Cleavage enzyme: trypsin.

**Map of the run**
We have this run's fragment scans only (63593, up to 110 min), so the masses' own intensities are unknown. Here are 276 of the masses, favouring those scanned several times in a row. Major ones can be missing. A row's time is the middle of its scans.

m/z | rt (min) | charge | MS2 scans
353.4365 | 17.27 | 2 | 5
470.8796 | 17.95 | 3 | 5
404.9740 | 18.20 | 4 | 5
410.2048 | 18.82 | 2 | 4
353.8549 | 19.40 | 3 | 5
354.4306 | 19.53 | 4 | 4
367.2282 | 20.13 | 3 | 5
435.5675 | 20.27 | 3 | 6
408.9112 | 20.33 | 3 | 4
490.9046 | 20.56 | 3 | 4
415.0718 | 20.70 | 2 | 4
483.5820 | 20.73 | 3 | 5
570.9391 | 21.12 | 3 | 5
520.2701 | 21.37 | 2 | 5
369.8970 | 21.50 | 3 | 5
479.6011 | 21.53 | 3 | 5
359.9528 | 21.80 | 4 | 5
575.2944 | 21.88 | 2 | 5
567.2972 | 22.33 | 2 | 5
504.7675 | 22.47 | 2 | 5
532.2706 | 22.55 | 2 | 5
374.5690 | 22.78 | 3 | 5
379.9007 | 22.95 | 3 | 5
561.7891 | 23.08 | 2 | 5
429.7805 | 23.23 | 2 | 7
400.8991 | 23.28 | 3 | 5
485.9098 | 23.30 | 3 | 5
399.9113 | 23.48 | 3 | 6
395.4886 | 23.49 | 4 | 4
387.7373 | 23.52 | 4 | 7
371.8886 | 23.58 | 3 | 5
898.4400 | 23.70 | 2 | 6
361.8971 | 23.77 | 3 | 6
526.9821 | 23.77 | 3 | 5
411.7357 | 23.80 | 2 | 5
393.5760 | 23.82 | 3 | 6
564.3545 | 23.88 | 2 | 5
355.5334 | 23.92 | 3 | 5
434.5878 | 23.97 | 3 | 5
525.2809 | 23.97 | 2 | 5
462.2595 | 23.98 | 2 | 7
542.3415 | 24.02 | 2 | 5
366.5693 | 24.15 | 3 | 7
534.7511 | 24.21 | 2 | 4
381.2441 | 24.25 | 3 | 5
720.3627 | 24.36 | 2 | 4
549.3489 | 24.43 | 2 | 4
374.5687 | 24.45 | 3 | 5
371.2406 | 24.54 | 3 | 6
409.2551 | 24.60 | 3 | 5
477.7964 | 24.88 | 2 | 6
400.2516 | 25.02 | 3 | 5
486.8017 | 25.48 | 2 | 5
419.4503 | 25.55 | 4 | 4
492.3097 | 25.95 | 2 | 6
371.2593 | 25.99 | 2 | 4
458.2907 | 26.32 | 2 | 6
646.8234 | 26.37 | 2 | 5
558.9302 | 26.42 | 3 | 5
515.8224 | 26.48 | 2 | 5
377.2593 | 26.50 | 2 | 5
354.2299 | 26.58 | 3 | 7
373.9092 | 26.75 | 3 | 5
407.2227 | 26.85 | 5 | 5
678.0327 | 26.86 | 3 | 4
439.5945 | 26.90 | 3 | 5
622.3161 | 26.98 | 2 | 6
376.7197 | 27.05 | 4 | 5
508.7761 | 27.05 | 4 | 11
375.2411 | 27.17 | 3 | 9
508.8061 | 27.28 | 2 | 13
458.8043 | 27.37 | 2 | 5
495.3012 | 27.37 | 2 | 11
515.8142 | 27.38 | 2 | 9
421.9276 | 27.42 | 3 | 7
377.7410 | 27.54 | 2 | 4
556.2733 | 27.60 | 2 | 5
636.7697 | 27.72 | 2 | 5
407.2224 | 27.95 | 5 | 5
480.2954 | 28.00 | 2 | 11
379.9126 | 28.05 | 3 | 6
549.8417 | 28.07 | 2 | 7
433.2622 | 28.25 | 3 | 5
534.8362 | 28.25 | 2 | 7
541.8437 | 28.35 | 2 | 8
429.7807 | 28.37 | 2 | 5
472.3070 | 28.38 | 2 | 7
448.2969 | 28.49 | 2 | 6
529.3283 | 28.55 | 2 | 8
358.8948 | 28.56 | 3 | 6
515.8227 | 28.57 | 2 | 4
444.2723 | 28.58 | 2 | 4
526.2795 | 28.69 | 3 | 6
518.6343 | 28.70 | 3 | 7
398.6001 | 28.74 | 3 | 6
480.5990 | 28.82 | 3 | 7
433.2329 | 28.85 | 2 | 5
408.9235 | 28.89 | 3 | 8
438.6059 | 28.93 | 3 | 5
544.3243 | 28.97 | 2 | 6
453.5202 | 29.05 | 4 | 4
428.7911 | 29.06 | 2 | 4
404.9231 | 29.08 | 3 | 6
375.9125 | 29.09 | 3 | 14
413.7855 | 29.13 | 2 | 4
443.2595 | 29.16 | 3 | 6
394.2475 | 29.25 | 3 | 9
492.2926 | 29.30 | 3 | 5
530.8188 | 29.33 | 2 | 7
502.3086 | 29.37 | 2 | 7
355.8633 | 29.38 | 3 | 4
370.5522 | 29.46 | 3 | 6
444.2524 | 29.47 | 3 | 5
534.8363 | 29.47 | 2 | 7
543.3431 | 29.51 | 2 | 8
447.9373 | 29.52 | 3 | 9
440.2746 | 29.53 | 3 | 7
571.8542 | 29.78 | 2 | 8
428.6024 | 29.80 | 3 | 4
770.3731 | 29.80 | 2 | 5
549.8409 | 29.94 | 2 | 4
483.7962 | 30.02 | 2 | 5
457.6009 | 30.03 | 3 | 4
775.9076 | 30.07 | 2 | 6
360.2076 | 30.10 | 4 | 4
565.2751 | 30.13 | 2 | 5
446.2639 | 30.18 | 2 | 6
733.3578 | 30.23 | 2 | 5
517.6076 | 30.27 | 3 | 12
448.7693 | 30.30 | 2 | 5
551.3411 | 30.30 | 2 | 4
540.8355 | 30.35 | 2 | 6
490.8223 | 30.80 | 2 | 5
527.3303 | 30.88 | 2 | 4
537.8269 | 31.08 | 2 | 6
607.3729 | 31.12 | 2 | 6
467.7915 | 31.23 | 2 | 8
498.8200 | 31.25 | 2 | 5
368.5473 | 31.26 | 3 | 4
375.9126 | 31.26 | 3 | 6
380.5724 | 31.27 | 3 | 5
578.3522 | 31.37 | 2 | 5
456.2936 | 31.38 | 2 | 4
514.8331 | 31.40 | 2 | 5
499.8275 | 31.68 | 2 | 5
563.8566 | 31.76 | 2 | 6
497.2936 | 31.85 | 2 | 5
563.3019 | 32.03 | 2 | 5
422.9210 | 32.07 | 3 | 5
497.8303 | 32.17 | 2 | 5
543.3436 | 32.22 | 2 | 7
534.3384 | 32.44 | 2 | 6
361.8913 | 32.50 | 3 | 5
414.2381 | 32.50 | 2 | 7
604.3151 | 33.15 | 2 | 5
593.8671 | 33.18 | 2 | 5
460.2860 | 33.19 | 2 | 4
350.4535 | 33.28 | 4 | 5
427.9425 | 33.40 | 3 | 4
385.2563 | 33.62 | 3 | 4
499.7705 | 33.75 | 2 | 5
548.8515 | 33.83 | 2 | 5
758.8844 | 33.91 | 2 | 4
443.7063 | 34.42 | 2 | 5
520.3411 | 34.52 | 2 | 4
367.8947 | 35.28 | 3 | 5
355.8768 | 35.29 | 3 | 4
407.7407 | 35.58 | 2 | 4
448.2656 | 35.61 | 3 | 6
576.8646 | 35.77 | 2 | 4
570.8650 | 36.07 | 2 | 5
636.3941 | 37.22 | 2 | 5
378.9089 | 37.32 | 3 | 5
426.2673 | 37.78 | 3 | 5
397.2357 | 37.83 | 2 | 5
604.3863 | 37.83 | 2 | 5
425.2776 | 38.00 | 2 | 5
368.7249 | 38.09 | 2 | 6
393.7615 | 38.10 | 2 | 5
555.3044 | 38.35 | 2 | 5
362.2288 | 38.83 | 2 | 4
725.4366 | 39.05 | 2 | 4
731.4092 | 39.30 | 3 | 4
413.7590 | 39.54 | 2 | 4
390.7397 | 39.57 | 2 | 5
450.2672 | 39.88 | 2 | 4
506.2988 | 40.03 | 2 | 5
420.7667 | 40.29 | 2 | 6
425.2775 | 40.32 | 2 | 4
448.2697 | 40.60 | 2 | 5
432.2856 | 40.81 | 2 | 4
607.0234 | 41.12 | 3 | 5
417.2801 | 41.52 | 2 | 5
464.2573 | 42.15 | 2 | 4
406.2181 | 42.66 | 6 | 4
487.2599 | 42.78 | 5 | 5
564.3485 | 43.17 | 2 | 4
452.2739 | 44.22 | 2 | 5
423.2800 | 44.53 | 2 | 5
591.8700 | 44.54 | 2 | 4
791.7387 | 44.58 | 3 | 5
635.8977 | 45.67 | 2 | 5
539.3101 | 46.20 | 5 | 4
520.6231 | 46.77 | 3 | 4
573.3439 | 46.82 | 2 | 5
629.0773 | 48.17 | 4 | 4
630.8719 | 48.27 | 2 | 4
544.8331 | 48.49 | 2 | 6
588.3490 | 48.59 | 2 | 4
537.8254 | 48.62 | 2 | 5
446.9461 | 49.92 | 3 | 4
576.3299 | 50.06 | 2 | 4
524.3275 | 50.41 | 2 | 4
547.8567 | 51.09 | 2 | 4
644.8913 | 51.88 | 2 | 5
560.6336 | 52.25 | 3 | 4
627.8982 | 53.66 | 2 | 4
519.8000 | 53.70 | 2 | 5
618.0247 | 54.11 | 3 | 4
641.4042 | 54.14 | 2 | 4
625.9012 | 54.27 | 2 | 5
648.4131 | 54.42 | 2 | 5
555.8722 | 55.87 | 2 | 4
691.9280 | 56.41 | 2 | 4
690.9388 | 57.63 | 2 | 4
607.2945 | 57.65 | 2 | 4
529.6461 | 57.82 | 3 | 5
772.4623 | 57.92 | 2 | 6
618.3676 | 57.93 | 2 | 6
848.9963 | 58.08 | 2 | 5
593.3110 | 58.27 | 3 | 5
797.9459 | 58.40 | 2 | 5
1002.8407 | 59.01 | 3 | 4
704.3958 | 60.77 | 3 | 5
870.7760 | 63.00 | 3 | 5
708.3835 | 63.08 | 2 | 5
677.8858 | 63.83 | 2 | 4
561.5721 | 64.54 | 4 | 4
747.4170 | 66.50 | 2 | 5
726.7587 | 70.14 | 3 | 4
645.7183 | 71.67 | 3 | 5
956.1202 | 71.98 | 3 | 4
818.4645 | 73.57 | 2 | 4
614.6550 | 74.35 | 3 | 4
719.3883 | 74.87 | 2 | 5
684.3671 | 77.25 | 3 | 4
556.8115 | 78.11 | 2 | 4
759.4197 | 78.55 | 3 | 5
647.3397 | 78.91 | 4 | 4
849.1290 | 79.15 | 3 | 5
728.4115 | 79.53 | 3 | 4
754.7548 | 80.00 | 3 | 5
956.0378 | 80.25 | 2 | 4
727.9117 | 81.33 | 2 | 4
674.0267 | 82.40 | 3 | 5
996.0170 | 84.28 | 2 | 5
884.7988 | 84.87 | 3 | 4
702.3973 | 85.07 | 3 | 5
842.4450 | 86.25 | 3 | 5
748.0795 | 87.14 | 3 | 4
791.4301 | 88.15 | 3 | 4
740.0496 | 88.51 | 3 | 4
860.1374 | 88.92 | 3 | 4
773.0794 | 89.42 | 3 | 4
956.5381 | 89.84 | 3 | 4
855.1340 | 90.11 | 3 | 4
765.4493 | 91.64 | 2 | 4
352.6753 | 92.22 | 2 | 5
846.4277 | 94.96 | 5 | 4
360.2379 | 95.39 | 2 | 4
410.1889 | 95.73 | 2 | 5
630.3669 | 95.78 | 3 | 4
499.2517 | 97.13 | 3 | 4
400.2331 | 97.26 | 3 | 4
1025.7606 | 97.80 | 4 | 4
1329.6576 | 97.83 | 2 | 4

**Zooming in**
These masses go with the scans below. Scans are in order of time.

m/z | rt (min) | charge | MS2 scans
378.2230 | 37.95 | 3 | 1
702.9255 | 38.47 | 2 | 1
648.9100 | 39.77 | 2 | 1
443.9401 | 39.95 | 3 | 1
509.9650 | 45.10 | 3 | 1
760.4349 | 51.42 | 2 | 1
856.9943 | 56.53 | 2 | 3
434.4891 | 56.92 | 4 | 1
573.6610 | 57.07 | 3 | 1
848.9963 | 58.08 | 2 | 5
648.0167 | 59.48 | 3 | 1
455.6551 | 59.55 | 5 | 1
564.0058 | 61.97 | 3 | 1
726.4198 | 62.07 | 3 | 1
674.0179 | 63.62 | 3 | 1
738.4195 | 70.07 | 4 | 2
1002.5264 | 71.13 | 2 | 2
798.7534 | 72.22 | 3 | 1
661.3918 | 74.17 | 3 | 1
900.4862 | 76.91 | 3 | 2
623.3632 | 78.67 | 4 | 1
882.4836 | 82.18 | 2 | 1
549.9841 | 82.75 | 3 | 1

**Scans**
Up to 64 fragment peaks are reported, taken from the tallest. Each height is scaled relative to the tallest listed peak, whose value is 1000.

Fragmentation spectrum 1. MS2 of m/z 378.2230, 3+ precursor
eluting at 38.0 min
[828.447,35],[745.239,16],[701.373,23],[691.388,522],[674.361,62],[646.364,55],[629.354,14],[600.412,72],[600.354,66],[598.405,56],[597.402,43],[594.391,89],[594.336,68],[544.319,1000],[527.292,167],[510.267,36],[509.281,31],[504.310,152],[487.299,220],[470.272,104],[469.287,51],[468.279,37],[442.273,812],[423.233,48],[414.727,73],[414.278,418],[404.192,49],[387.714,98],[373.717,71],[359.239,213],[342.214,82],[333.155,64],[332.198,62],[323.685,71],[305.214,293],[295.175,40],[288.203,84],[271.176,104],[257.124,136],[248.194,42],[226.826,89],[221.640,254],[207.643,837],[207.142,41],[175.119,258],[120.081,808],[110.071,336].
Interpreted peaks: y1 +R (175.12), y2 +I (288.20), y3 +A (359.24), y4 +Q (487.30), y5 +G (544.32), y6 +F (691.39), b1 +[TMTpro]-H (442.27), b1^2 (221.64), b2^2 +F (295.18), b3 +G (646.36), b3^2 (323.69), b4^2 +Q (387.71), b5^2 +A (423.23), y2-17 (271.18), y3-17 (342.21), y4-18 (469.29), y4-17 (470.27), y5-17 (527.29), y6-17 (674.36), a1 (414.28), internal GQA (257.12), internal FGQ (333.16), internal FGQA (404.19), imm H (110.07), imm F (120.08), whole tag (305.21)
Interpretation: [TMTpro]-HFGQAIR - 99%

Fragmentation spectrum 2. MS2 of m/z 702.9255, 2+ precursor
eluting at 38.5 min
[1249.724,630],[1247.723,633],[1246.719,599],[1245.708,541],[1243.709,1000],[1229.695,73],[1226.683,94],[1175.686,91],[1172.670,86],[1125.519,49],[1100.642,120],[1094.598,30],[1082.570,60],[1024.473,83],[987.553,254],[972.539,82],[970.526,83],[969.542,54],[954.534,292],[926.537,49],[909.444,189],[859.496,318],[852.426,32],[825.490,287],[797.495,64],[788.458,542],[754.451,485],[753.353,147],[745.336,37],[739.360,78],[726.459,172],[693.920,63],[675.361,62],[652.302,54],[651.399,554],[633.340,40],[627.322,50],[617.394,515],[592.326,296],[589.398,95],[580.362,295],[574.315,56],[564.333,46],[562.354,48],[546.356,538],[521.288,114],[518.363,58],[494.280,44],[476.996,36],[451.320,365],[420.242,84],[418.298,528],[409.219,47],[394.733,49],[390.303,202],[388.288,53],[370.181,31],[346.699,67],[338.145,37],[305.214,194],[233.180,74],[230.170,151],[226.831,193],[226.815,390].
Interpreted peaks: y1 +K[TMTpro] (451.32), y2 +E (580.36), y3 +A (651.40), y4 +H (788.46), y4^2 (394.73), y5 +A (859.50), y6 +Q (987.55), y6^2 (494.28), b1 +[TMTpro]-L (418.30), b2 +Q (546.36), b3 +A (617.39), b4 +H (754.45), b5 +A (825.49), b6 +E (954.53), y2-18 (562.35), y6-18 (969.54), y6-17 (970.53), a1 (390.30), a2 (518.36), a3 (589.40), a4 (726.46), a5 (797.50), a6 (926.54), precursor-18^2 (693.92), internal HAE (338.15), whole tag (305.21)
Interpretation: [TMTpro]-LQAHAEK[TMTpro] - 99%
Apparently also in the isolation window: [TMTpro]-DTAM[Oxidation]QNTDGVTNEAYR (3+, m/z 702.66): y3 (409.22), b2 (521.29), b3 (592.33), y5 (652.30), b4 (739.36), y6 (753.35), y7 (852.43), y8 (909.44), y9 (1024.47), y10 (1125.52)

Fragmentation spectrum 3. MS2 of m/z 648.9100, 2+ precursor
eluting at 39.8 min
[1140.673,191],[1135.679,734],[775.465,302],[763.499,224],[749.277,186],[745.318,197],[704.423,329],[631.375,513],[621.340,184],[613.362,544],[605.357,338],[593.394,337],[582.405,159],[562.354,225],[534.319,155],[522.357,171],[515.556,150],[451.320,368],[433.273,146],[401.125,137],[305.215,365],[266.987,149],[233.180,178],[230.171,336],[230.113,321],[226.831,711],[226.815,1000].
Interpreted peaks: y1 +K[TMTpro] (451.32), y2 +A (522.36), y3 +A (593.39), y5 +AV (763.50), b1 +[TMTpro]-Q (433.27), b2 +T (534.32), b3 +A (605.36), b4 +V (704.42), b5 +A (775.47), whole tag (305.22)
Interpretation: [TMTpro]-QTAVAAK[TMTpro] - 99%

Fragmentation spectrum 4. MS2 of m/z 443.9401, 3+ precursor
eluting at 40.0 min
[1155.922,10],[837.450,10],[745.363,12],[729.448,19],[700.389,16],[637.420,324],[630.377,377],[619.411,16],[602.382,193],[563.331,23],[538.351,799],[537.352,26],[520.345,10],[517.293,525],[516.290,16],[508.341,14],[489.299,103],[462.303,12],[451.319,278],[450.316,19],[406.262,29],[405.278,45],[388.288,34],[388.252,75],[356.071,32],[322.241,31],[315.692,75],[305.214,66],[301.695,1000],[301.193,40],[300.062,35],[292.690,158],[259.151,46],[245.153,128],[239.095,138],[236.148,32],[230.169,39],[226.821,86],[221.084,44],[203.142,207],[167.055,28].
Interpreted peaks: no assignments
Interpretation: unknown

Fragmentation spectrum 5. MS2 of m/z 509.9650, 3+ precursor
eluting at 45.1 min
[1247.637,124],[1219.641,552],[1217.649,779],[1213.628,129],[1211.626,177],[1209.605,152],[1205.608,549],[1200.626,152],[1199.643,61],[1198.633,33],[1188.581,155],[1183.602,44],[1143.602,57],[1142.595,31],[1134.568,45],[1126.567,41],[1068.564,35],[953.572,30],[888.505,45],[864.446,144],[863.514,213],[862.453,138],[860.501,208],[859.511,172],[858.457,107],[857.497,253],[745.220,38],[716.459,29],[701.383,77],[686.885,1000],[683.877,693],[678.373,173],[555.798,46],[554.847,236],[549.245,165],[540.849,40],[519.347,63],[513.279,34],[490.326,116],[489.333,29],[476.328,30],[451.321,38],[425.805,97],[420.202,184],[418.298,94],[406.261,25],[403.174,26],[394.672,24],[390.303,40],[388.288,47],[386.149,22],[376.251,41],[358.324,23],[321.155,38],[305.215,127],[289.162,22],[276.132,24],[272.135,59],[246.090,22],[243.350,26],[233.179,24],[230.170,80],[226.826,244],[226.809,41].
Interpreted peaks: y2 +NR (289.16), y3 +M (420.20), y4 +E (549.25), y6^2 +K[TMTpro]E (555.80), b1 +[TMTpro]-L (418.30), b2^2 +K[TMTpro] (425.81), b3^2 +E (490.33), b4^2 +E (554.85), y2-17 (272.14), y3-17 (403.17), a1 (390.30), whole tag (305.22)
Interpretation: [TMTpro]-LK[TMTpro]EEMNR - 90%

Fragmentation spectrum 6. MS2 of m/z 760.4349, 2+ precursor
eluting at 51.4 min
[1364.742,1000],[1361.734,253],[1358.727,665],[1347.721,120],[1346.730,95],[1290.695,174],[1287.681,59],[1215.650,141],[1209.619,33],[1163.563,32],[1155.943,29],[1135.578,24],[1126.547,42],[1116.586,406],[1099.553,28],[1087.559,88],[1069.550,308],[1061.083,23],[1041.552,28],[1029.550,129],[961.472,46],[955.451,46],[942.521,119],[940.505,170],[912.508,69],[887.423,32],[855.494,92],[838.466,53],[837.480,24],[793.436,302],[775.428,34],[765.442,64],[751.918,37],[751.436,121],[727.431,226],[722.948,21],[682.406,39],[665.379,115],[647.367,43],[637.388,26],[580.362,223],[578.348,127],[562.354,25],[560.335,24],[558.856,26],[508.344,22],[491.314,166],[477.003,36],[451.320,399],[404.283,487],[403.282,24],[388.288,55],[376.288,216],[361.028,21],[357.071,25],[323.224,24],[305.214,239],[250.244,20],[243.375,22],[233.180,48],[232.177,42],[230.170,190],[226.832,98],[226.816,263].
Interpreted peaks: y1 +K[TMTpro] (451.32), y2 +E (580.36), y3 +F (727.43), y4 +Q (855.49), y5 +S (942.52), y6 +S (1029.55), y7 +S (1116.59), b1 +[TMTpro]-V (404.28), b2 +S (491.31), b3 +S (578.35), b4 +S (665.38), b5 +Q (793.44), b6 +F (940.51), b7 +E (1069.55), y2-18 (562.35), y4-18 (837.48), y4-17 (838.47), y7-17 (1099.55), b3-18 (560.34), b4-18 (647.37), b5-18 (775.43), a1 (376.29), a4 (637.39), a5 (765.44), a6 (912.51), a7 (1041.55), precursor-18^2 (751.44), precursor-17^2 (751.92), whole tag (305.21)
Interpretation: [TMTpro]-VSSSQFEK[TMTpro] - 99%

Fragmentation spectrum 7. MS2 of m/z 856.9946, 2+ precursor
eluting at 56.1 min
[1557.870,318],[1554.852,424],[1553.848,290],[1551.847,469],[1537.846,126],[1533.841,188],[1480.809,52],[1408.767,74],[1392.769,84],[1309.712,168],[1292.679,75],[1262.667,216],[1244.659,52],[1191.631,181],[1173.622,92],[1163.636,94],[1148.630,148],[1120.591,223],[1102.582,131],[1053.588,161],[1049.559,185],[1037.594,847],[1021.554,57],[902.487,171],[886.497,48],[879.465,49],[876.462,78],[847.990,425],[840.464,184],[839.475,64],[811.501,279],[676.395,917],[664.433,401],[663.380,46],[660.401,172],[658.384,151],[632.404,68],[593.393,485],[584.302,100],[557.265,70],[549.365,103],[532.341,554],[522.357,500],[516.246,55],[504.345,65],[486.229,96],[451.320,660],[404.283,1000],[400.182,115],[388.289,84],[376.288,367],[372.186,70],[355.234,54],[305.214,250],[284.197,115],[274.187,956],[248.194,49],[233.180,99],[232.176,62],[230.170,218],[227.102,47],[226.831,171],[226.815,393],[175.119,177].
Interpreted peaks: y1 +K[TMTpro] (451.32), y2 +A (522.36), y3 +A (593.39), y4 +A (664.43), y5 +F (811.50), y7 +P[Oxidation]E (1053.59), y9 +QQ (1309.71), b1 +[TMTpro]-V (404.28), b2 +Q (532.34), b3 +Q (660.40), b5 +P[Oxidation]E (902.49), b6 +F (1049.56), b7 +A (1120.59), b8 +A (1191.63), b9 +A (1262.67), y8-18 (1163.64), y9-17 (1292.68), b7-18 (1102.58), b8-18 (1173.62), b9-18 (1244.66), a1 (376.29), a2 (504.35), a3 (632.40), precursor-18^2 (847.99), whole tag (305.21)
Interpretation: [TMTpro]-VQQP[Oxidation]EFAAAK[TMTpro] - 50%

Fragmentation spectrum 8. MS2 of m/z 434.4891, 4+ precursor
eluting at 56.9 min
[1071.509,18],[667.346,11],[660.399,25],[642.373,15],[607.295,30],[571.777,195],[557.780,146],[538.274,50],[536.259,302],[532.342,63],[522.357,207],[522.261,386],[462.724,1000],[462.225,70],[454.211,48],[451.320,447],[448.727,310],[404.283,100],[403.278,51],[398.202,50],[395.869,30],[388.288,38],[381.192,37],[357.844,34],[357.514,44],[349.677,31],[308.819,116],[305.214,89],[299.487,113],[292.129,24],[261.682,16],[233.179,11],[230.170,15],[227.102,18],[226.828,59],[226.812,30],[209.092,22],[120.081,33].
Interpreted peaks: y1 +K[TMTpro] (451.32), y2 +A (522.36), y2^2 (261.68), y7^2 (538.27), b1 +[TMTpro]-V (404.28), b2 +Q (532.34), b3 +Q (660.40), b6 +PE[Cation:Ca]F (1071.51), imm F (120.08), whole tag (305.21)
Interpretation: [TMTpro]-VQQPEFAAAK[TMTpro], carrying a calcium ion in place of two protons (+37.947 Da) at an undetermined site - 90%

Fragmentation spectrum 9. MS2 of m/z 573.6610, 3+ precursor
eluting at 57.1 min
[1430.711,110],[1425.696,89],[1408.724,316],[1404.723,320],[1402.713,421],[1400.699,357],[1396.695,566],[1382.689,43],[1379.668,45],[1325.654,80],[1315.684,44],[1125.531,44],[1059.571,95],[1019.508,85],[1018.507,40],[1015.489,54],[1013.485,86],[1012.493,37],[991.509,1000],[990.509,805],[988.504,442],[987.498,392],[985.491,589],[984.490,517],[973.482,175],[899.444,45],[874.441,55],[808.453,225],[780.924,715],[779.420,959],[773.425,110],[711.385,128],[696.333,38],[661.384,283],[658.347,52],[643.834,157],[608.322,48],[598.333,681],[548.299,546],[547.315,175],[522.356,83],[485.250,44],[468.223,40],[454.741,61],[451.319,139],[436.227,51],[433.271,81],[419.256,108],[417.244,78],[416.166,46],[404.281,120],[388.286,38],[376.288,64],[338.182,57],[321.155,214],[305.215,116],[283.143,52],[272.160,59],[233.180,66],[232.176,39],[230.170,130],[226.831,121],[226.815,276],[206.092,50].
Interpreted peaks: no assignments
Interpretation: no peptide assigned

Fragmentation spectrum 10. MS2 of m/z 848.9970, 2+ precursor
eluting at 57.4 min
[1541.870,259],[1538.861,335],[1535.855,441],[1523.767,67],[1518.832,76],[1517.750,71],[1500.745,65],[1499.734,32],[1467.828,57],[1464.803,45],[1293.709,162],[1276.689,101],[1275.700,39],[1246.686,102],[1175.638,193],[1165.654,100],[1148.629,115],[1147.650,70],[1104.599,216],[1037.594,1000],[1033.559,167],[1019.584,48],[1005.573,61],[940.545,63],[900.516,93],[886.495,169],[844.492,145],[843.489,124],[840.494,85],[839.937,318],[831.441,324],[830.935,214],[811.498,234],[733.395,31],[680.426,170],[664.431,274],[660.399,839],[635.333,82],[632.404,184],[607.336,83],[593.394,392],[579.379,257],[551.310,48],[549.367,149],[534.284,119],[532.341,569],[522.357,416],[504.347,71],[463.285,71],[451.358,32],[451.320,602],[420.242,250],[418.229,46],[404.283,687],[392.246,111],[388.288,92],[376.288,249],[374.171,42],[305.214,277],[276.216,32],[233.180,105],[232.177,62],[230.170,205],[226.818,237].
Against scan 8, this peptide measures about 37.95 Da lighter. Shared peaks include that scan's b1, b2, b3, y1 and y2. Shifted by that mass: that scan's b6 to 1033.56.
Interpreted peaks: y1 +K[TMTpro] (451.32), y2 +A (522.36), y3 +A (593.39), y4 +A (664.43), y5 +F (811.50), y6 +E (940.55), y7 +P (1037.59), y8 +Q (1165.65), y9 +Q (1293.71), b1 +[TMTpro]-V (404.28), b2 +Q (532.34), b3 +Q (660.40), b5 +PE (886.50), b6 +F (1033.56), b7 +A (1104.60), b8 +A (1175.64), y7-18 (1019.58), y8-18 (1147.65), y8-17 (1148.63), y9-18 (1275.70), y9-17 (1276.69), a1 (376.29), a2 (504.35), a3 (632.40), a6 (1005.57), internal PEF (374.17), whole tag (305.21)
Interpretation: [TMTpro]-VQQPEFAAAK[TMTpro] - 99%

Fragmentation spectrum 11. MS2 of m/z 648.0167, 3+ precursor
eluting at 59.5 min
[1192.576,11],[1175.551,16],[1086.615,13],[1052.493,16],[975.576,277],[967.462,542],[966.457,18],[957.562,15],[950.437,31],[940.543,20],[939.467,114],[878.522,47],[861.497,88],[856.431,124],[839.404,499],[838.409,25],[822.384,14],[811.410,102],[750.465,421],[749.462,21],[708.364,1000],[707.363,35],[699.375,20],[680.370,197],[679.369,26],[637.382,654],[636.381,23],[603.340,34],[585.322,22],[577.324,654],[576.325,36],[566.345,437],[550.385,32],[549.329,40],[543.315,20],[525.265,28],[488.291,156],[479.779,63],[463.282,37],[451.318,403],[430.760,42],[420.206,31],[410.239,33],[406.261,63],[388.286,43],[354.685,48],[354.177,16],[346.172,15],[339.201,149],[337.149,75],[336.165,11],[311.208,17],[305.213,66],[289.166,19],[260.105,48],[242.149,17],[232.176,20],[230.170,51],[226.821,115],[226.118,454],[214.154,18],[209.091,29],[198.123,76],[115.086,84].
Interpreted peaks: y1 +K[TMTpro] (451.32), y2 +D (566.35), y3 +A (637.38), y4 +L (750.47), y5 +Q (878.52), y6 +P (975.58), y6^2 (488.29), b1 +[TMTpro]-T (406.26), b2 +G (463.28), b3 +N (577.32), b4 +M (708.36), b5 +M (839.40), b6 +Q (967.46), b8 +PQ (1192.58), y5-17 (861.50), y5-18^2 (430.76), y6-18 (957.56), y6-17^2 (479.78), y7-17 (1086.62), y7-18^2 (543.32), b5-17 (822.38), b6-17 (950.44), b8-17 (1175.55), a3 (549.33), a4 (680.37), a5 (811.41), a6 (939.47), internal QP-28 (198.12), internal QL-28 (214.15), internal QP (226.12), internal QL (242.15), internal MQ (260.11), internal PQL (339.20), internal QPQ (354.18), internal PQLA (410.24), internal PQLAD (525.27), whole tag (305.21)
Interpretation: [TMTpro]-TGNMMQPQLADK[TMTpro] - 99%

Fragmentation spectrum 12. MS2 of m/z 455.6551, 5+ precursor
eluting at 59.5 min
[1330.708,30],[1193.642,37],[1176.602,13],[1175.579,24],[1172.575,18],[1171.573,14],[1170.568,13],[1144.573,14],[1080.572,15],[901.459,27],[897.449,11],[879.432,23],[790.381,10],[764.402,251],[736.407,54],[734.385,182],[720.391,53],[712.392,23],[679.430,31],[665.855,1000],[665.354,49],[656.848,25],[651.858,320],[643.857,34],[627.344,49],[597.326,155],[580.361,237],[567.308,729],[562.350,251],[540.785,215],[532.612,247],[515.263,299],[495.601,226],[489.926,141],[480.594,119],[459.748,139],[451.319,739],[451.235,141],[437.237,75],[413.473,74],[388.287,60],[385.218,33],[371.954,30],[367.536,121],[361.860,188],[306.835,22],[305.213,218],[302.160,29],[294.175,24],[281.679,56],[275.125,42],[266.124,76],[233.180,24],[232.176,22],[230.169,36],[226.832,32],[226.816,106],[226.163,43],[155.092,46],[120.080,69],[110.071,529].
Interpreted peaks: y1 +K[TMTpro] (451.32), y1^2 (226.16), y2 +E (580.36), y3 +V (679.43), b2 +[TMTpro]-FD (567.31), b6 (1080.57), b6^2 (540.79), b7 +L (1193.64), b7^2 (597.33), b8 +H (1330.71), b8^2 (665.86), b9^2 +H (734.39), b9^3 (489.93), b10^3 +Q (532.61), y2-18 (562.35), y2-18^2 (281.68), b8-18^2 (656.85), internal HQ (266.12), internal HH (275.13), internal DLR (385.22), imm H (110.07), imm F (120.08), whole tag (305.21)
Interpretation: [TMTpro]-FDLRDELHHQVEK[TMTpro] - 99%

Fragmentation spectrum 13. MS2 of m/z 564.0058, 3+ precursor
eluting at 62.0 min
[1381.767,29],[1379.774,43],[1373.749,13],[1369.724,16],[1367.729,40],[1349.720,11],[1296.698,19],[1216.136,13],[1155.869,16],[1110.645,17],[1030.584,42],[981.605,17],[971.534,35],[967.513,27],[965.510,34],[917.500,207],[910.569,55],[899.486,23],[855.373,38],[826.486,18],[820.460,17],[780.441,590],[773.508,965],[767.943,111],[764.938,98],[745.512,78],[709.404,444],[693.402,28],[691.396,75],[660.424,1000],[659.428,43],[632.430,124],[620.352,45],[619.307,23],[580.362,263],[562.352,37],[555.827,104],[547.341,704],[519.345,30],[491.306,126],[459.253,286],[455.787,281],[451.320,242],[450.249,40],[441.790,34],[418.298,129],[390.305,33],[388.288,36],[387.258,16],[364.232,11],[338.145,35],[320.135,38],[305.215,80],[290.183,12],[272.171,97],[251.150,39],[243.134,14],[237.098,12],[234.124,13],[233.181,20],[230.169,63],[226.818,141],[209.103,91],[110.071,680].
Interpreted peaks: y1 +K[TMTpro] (451.32), y2 +E (580.36), y3 +E (709.40), y4 +A (780.44), y5 +H (917.50), y5^2 (459.25), y6 +I (1030.58), b1 +[TMTpro]-L (418.30), b2 +E (547.34), b3 +I (660.42), b4 +I (773.51), b5 +H (910.57), b5^2 (455.79), b6 +A (981.61), b6^2 (491.31), b7 +E (1110.65), b7^2 (555.83), b8^2 +E (620.35), y2-18 (562.35), y3-18 (691.40), y5-18 (899.49), y5-18^2 (450.25), a1 (390.31), a2 (519.35), a3 (632.43), a4 (745.51), internal HA (209.10), internal EI (243.13), internal IH (251.15), internal HAE-18 (320.14), internal HAE (338.15), internal IIH (364.23), imm H (110.07), whole tag (305.22)
Interpretation: [TMTpro]-LEIIHAEEK[TMTpro] - 99%

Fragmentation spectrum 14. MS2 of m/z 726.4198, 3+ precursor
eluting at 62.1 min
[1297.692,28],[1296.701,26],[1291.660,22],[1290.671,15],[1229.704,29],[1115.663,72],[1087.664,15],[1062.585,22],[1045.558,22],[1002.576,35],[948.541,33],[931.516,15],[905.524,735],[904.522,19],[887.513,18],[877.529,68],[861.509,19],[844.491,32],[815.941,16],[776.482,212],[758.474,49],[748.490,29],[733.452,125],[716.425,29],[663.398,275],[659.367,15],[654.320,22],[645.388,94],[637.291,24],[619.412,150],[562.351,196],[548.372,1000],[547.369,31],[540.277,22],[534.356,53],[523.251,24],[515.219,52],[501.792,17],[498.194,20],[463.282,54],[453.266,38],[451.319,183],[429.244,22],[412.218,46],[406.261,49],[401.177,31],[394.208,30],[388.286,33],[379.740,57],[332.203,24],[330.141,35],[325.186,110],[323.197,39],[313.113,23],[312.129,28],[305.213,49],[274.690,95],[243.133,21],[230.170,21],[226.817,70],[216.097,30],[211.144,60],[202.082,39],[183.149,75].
Interpreted peaks: y1 +K[TMTpro] (451.32), y2 +P (548.37), y2^2 (274.69), y3 +A (619.41), y4 +N (733.45), y5 +Q (861.51), y6 +S (948.54), y7 +N (1062.59), b1 +[TMTpro]-T (406.26), b2 +G (463.28), b3 +V (562.35), b4 +T (663.40), b5 +L (776.48), b6 +E (905.52), b7 +P (1002.58), b8 +I (1115.66), b9 +N (1229.70), y4-17 (716.43), y5-17 (844.49), y6-17 (931.52), y7-17 (1045.56), b4-18 (645.39), b5-18 (758.47), b6-18 (887.51), a3 (534.36), a5 (748.49), a6 (877.53), a8 (1087.66), internal PI-28 (183.15), internal NS (202.08), internal PI (211.14), internal SQ (216.10), internal LE (243.13), internal NSQ-18 (312.13), internal PIN (325.19), internal NSQ (330.14), internal SQNA (401.18), internal PINS (412.22), internal PINSQ (540.28), internal PINSQN (654.32), whole tag (305.21)
Interpretation: [TMTpro]-TGVTLEPINSQNAPK[TMTpro] - 99%

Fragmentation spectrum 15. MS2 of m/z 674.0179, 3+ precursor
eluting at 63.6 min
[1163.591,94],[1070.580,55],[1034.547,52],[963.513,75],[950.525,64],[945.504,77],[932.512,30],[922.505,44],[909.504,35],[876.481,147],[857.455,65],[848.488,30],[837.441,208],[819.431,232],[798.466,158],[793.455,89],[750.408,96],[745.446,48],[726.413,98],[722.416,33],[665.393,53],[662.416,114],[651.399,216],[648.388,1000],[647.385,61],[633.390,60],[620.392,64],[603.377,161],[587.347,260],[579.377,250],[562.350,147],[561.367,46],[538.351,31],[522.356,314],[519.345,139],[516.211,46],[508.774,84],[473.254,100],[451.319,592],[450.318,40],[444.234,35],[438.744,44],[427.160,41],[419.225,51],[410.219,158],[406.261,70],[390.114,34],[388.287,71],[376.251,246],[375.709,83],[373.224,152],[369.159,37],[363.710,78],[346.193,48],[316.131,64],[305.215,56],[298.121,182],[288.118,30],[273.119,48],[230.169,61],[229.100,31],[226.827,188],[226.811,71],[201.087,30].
Interpreted peaks: y1 +K[TMTpro] (451.32), y2 +Q (579.38), y3 +M[Oxidation] (726.41), y3^2 (363.71), y4 +M (857.46), b1 +[TMTpro]-T (406.26), b2 +L (519.35), b3 +E (648.39), b4 +P (745.45), b5 +M (876.48), b6 +S (963.51), b7 +A (1034.55), b8 +E (1163.59), y2-18 (561.37), y2-17 (562.35), y3-64 (662.42), y4-64 (793.46), b6-18 (945.50), a3 (620.39), a5 (848.49), internal AE (201.09), internal PM (229.10), internal SAE (288.12), internal PMS-18 (298.12), internal PMS (316.13), internal PMSAE (516.21), whole tag (305.22)
Interpretation: [TMTpro]-TLEPMSAEMM[Oxidation]QK[TMTpro] - 98%
Apparently also in the isolation window: [TMTpro]-APNYSISGQFEAK[TMTpro] (3+, m/z 674.04): y2 (522.36), b3 (587.35), y3 (651.40), b4 (750.41), y4 (798.47), b5 (837.44), b6 (950.53), y7 (1070.58)

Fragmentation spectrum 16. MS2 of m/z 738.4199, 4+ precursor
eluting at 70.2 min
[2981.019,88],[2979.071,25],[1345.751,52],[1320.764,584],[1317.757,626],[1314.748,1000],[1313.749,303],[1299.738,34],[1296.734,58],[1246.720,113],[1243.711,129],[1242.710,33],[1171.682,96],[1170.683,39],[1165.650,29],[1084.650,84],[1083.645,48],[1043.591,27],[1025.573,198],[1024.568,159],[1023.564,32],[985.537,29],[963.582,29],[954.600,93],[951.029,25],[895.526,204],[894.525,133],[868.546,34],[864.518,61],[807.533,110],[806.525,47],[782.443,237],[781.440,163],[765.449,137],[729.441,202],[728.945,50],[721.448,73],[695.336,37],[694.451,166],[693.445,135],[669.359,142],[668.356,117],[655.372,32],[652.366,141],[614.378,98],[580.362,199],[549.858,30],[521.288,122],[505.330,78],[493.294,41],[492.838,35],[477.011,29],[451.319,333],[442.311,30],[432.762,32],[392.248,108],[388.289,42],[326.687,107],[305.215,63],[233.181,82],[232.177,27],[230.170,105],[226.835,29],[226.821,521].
Interpreted peaks: y1 +K[TMTpro] (451.32), y2^2 +K[TMTpro] (442.31), y3^2 +T (492.84), y4^2 +N (549.86), y5^2 +E (614.38), y7^2 +TI (721.45), y11^2 (951.03), b2 +[TMTpro]-TV (505.33), b3 +M[Oxidation] (652.37), b4 +I (765.45), b5 +V (864.52), b6 +V (963.58), b8 +SD (1165.65), y12-18^2 (985.54), whole tag (305.22)
Interpretation: [TMTpro]-TVM[Oxidation]IVVSDSQETIENTK[TMTpro]K[TMTpro] - 90%
Apparently also in the isolation window: [TMTpro]-SEFLIEK[TMTpro] (2+, m/z 737.44): b2 (521.29), y2 (580.36), b3 (668.36), y3 (693.45), b4 (781.44), y4 (806.53), b5 (894.53), b6 (1023.56)

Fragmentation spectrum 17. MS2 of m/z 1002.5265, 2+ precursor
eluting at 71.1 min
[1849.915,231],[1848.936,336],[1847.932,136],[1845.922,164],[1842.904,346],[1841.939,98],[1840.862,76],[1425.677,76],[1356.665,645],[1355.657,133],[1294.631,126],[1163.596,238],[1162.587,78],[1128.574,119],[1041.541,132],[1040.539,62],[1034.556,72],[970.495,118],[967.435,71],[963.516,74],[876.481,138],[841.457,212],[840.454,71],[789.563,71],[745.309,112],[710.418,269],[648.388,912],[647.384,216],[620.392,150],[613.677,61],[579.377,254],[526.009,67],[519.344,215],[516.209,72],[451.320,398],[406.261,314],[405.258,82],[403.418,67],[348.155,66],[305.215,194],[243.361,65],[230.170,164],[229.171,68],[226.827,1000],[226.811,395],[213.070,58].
Against scan 15, this peptide measures about 15.99 Da lighter. The peaks in common include that scan's b2, b3, b5, b6, b7, b8, y1 and y2. Moved by the same mass: scan 15's y3 to 710.42, y4 to 841.46.
Interpreted peaks: y1 +K[TMTpro] (451.32), y2 +Q (579.38), y3 +M (710.42), y4 +M (841.46), y5 +E (970.50), y6 +A (1041.54), y7 +S (1128.57), y9 +PM (1356.67), b1 +[TMTpro]-T (406.26), b2 +L (519.34), b3 +E (648.39), b5 +PM (876.48), b6 +S (963.52), b7 +A (1034.56), b8 +E (1163.60), b9 +M (1294.63), b10 +M (1425.68), a3 (620.39), internal PMSAE (516.21), whole tag (305.22)
Interpretation: [TMTpro]-TLEPMSAEMMQK[TMTpro] - 99%

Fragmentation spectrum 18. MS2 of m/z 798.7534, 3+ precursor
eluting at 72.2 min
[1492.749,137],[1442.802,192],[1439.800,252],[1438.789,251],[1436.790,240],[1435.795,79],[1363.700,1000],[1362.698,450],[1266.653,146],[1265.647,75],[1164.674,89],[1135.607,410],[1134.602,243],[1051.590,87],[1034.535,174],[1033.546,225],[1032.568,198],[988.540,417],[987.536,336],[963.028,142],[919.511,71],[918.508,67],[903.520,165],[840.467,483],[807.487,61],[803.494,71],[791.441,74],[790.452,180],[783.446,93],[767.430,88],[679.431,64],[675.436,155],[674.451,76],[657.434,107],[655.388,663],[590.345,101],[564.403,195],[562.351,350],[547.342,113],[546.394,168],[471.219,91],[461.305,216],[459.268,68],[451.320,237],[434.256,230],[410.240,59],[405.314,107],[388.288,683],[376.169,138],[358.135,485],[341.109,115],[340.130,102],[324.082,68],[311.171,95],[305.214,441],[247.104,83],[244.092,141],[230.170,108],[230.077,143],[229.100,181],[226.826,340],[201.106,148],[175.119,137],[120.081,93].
Interpreted peaks: y1 +R (175.12), y4 +NVA (459.27), y6 +PV (655.39), y7 +Q (783.45), y8 +G (840.47), y9 +F (987.54), y10 +F (1134.60), y11 +M (1265.65), y12 +P (1362.70), b2 +ND (230.08), b3 +Q (358.14), b4 +L (471.22), b5 +K[TMTpro] (903.52), b6 +E (1032.57), b3-17 (341.11), internal PVN (311.17), internal PMF (376.17), internal PVNV (410.24), internal QLK[TMTpro] (674.45), internal LK[TMTpro]E (675.44), internal QLK[TMTpro]E (803.49), imm F (120.08), whole tag (305.21), y9 13C (988.54)
Interpretation: NDQLK[TMTpro]EPMFFGQPVNVAR - 99%

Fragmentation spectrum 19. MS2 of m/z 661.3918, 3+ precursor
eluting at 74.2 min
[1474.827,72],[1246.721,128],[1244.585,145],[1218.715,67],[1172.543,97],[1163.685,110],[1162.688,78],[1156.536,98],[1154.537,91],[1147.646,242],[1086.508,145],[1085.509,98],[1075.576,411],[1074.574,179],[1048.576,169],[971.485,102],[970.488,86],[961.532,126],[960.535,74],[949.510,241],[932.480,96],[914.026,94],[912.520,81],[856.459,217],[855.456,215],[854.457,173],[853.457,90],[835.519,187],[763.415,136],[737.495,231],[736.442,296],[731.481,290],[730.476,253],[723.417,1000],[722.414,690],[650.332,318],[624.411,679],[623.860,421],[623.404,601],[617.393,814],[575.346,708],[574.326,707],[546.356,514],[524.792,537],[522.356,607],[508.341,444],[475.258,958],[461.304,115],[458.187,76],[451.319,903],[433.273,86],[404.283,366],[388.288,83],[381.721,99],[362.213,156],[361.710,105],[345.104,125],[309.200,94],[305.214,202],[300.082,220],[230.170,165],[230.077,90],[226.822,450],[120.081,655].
Interpreted peaks: y1 +K[TMTpro] (451.32), y2 +G (508.34), y5 +VID (835.52), b5 (949.51), b5^2 (475.26), b6 +V (1048.58), b6^2 (524.79), b7 +V (1147.65), b7^2 (574.33), b8 +V (1246.72), b8^2 (623.86), b10 +ID (1474.83), b5-17 (932.48), a8 (1218.72), whole tag (305.21)
Interpretation: [TMTpro]-REMLDVVVIDGK[TMTpro] - 99%

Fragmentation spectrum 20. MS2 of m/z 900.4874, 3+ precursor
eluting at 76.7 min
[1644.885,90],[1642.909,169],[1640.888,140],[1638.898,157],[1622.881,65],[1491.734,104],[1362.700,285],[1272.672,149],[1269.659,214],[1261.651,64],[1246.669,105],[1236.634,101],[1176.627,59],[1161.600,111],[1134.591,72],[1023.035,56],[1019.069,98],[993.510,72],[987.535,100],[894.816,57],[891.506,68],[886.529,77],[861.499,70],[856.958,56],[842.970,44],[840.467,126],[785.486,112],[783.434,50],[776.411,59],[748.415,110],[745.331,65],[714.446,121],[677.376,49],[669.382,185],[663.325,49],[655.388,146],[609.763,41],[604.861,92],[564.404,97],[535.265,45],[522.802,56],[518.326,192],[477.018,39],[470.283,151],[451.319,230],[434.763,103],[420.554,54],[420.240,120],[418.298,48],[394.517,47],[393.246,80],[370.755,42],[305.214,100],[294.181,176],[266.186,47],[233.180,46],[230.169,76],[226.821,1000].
Compared with scan 18, the neutral mass is about 305.20 Da heavier. Recurring here: scan 18's y6, y7, y8, y9, y10 and y12. Moved by the same mass: scan 18's b3 to 663.33, b4 to 776.41.
Interpreted peaks: y6 (655.39), y7 +Q (783.43), y8 +G (840.47), y9 +F (987.54), y10 +F (1134.59), y12 +PM (1362.70), y13 +E (1491.73), y15^2 +LK[TMTpro] (1019.07), b1 +[TMTpro]-N[Deamidated] (420.24), b2 +D (535.27), b3 +Q (663.33), b4 +L (776.41), b5^2 +K[TMTpro] (604.86), b6^2 +E (669.38), b9^2 +PMF (856.96), b12^2 +FGQ (1023.04), a4 (748.42), precursor-17^3 (894.82), whole tag (305.21)
Interpretation: [TMTpro]-N[Deamidated]DQLK[TMTpro]EPMFFGQPVNVAR - 99%

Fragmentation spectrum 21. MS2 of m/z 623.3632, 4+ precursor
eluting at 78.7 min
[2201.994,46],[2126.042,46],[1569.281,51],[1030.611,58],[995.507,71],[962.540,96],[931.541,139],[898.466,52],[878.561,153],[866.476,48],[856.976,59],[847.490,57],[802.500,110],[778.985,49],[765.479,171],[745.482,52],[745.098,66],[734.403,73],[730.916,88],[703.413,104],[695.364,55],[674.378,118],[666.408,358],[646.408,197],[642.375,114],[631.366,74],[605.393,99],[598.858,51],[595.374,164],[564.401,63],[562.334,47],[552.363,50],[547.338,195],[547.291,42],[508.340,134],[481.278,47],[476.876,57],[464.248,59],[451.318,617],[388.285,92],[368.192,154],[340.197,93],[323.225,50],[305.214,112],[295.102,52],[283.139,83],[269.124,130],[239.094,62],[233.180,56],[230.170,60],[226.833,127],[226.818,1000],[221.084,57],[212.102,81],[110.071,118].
Interpreted peaks: y1 +K[TMTpro] (451.32), y6^2 (674.38), y7^2 +I (730.92), b2 +[TMTpro]-IE (547.34), b3 +V (646.41), b4 +V (745.48), b5 +G (802.50), b6 +E (931.54), b7 +V (1030.61), y3-18 (695.36), y6-64^2 (642.38), whole tag (305.21)
Interpretation: [TMTpro]-IEVVGEVISDK[TMTpro]M[Oxidation]DK[TMTpro] - 99%

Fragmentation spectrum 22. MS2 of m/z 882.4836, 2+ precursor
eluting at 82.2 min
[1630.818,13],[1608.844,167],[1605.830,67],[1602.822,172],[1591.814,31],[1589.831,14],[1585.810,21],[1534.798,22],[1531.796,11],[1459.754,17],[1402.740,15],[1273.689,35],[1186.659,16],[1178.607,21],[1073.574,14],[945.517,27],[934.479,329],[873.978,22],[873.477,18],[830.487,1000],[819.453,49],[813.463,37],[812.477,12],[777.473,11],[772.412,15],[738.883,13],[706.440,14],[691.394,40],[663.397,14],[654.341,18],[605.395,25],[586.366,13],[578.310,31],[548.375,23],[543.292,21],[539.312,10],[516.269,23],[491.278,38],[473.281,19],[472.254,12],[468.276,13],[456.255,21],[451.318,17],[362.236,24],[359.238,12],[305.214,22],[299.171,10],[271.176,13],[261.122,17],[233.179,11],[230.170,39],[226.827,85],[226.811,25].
Interpreted peaks: y3 +ALR (359.24), y4 +N (473.28), y5 +L (586.37), y7 +PF (830.49), y8 +D (945.52), y9 +Q (1073.57), y10 +L (1186.66), y11 +S (1273.69), y12 +Q[Deamidated] (1402.74), b1 +[TMTpro]-G (362.24), b2 +Q[Deamidated] (491.28), b3 +S (578.31), b4 +L (691.39), b5 +Q (819.45), b6 +D (934.48), b8 +PF (1178.61), y2-17 (271.18), y4-17 (456.26), y7-17 (813.46), a4 (663.40), precursor-18^2 (873.48), precursor-17^2 (873.98), internal LNA (299.17), internal PFLN (472.25), internal PFLNA (543.29), whole tag (305.21)
Interpretation: [TMTpro]-GQ[Deamidated]SLQDPFLNALR - 99%

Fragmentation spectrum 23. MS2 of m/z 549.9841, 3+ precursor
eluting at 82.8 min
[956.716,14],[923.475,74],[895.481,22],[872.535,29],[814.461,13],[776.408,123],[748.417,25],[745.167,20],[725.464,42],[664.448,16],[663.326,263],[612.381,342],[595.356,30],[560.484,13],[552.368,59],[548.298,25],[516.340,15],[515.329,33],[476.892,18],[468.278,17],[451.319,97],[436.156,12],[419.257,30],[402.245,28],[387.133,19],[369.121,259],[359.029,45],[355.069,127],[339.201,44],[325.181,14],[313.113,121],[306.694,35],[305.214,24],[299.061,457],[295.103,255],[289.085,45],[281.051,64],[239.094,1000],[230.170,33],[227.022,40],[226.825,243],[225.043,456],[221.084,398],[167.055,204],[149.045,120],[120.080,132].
Interpreted peaks: y3 +QVR (402.25), y4 +L (515.33), y5 +P (612.38), y5^2 (306.69), y6 +I (725.46), y7 +F (872.54), b1 +[TMTpro]-N (419.26), b2 +E (548.30), b3 +D (663.33), b4 +I (776.41), b5 +F (923.48), y5-17 (595.36), a4 (748.42), a5 (895.48), internal PLQ (339.20), imm F (120.08), whole tag (305.21)
Interpretation: [TMTpro]-NEDIFIPLQVR - 99%

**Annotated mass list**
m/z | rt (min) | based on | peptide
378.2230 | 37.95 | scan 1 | [TMTpro]-HFGQAIR
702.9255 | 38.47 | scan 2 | [TMTpro]-LQAHAEK[TMTpro]
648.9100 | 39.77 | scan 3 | [TMTpro]-QTAVAAK[TMTpro]
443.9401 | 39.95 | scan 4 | no label
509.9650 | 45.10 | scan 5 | [TMTpro]-LK[TMTpro]EEMNR
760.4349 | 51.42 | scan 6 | [TMTpro]-VSSSQFEK[TMTpro]
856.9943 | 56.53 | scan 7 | [TMTpro]-VQQP[Oxidation]EFAAAK[TMTpro] (uncertain)
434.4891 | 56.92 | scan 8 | [TMTpro]-VQQPEFAAAK[TMTpro] and a calcium ion in place of two protons (+37.947 Da), position not fixed by the fragments
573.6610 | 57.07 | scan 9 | no label
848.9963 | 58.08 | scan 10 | [TMTpro]-VQQPEFAAAK[TMTpro]
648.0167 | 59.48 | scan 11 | [TMTpro]-TGNMMQPQLADK[TMTpro]
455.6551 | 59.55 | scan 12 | [TMTpro]-FDLRDELHHQVEK[TMTpro]
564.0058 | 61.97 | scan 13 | [TMTpro]-LEIIHAEEK[TMTpro]
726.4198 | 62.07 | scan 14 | [TMTpro]-TGVTLEPINSQNAPK[TMTpro]
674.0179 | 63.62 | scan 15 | [TMTpro]-TLEPMSAEMM[Oxidation]QK[TMTpro]
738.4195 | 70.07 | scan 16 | [TMTpro]-TVM[Oxidation]IVVSDSQETIENTK[TMTpro]K[TMTpro]
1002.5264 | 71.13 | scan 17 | [TMTpro]-TLEPMSAEMMQK[TMTpro]
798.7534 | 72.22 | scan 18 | NDQLK[TMTpro]EPMFFGQPVNVAR
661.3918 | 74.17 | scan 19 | [TMTpro]-REMLDVVVIDGK[TMTpro]
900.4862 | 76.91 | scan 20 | [TMTpro]-N[Deamidated]DQLK[TMTpro]EPMFFGQPVNVAR
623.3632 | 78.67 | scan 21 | [TMTpro]-IEVVGEVISDK[TMTpro]M[Oxidation]DK[TMTpro]
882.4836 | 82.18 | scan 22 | [TMTpro]-GQ[Deamidated]SLQDPFLNALR
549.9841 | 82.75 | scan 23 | [TMTpro]-NEDIFIPLQVR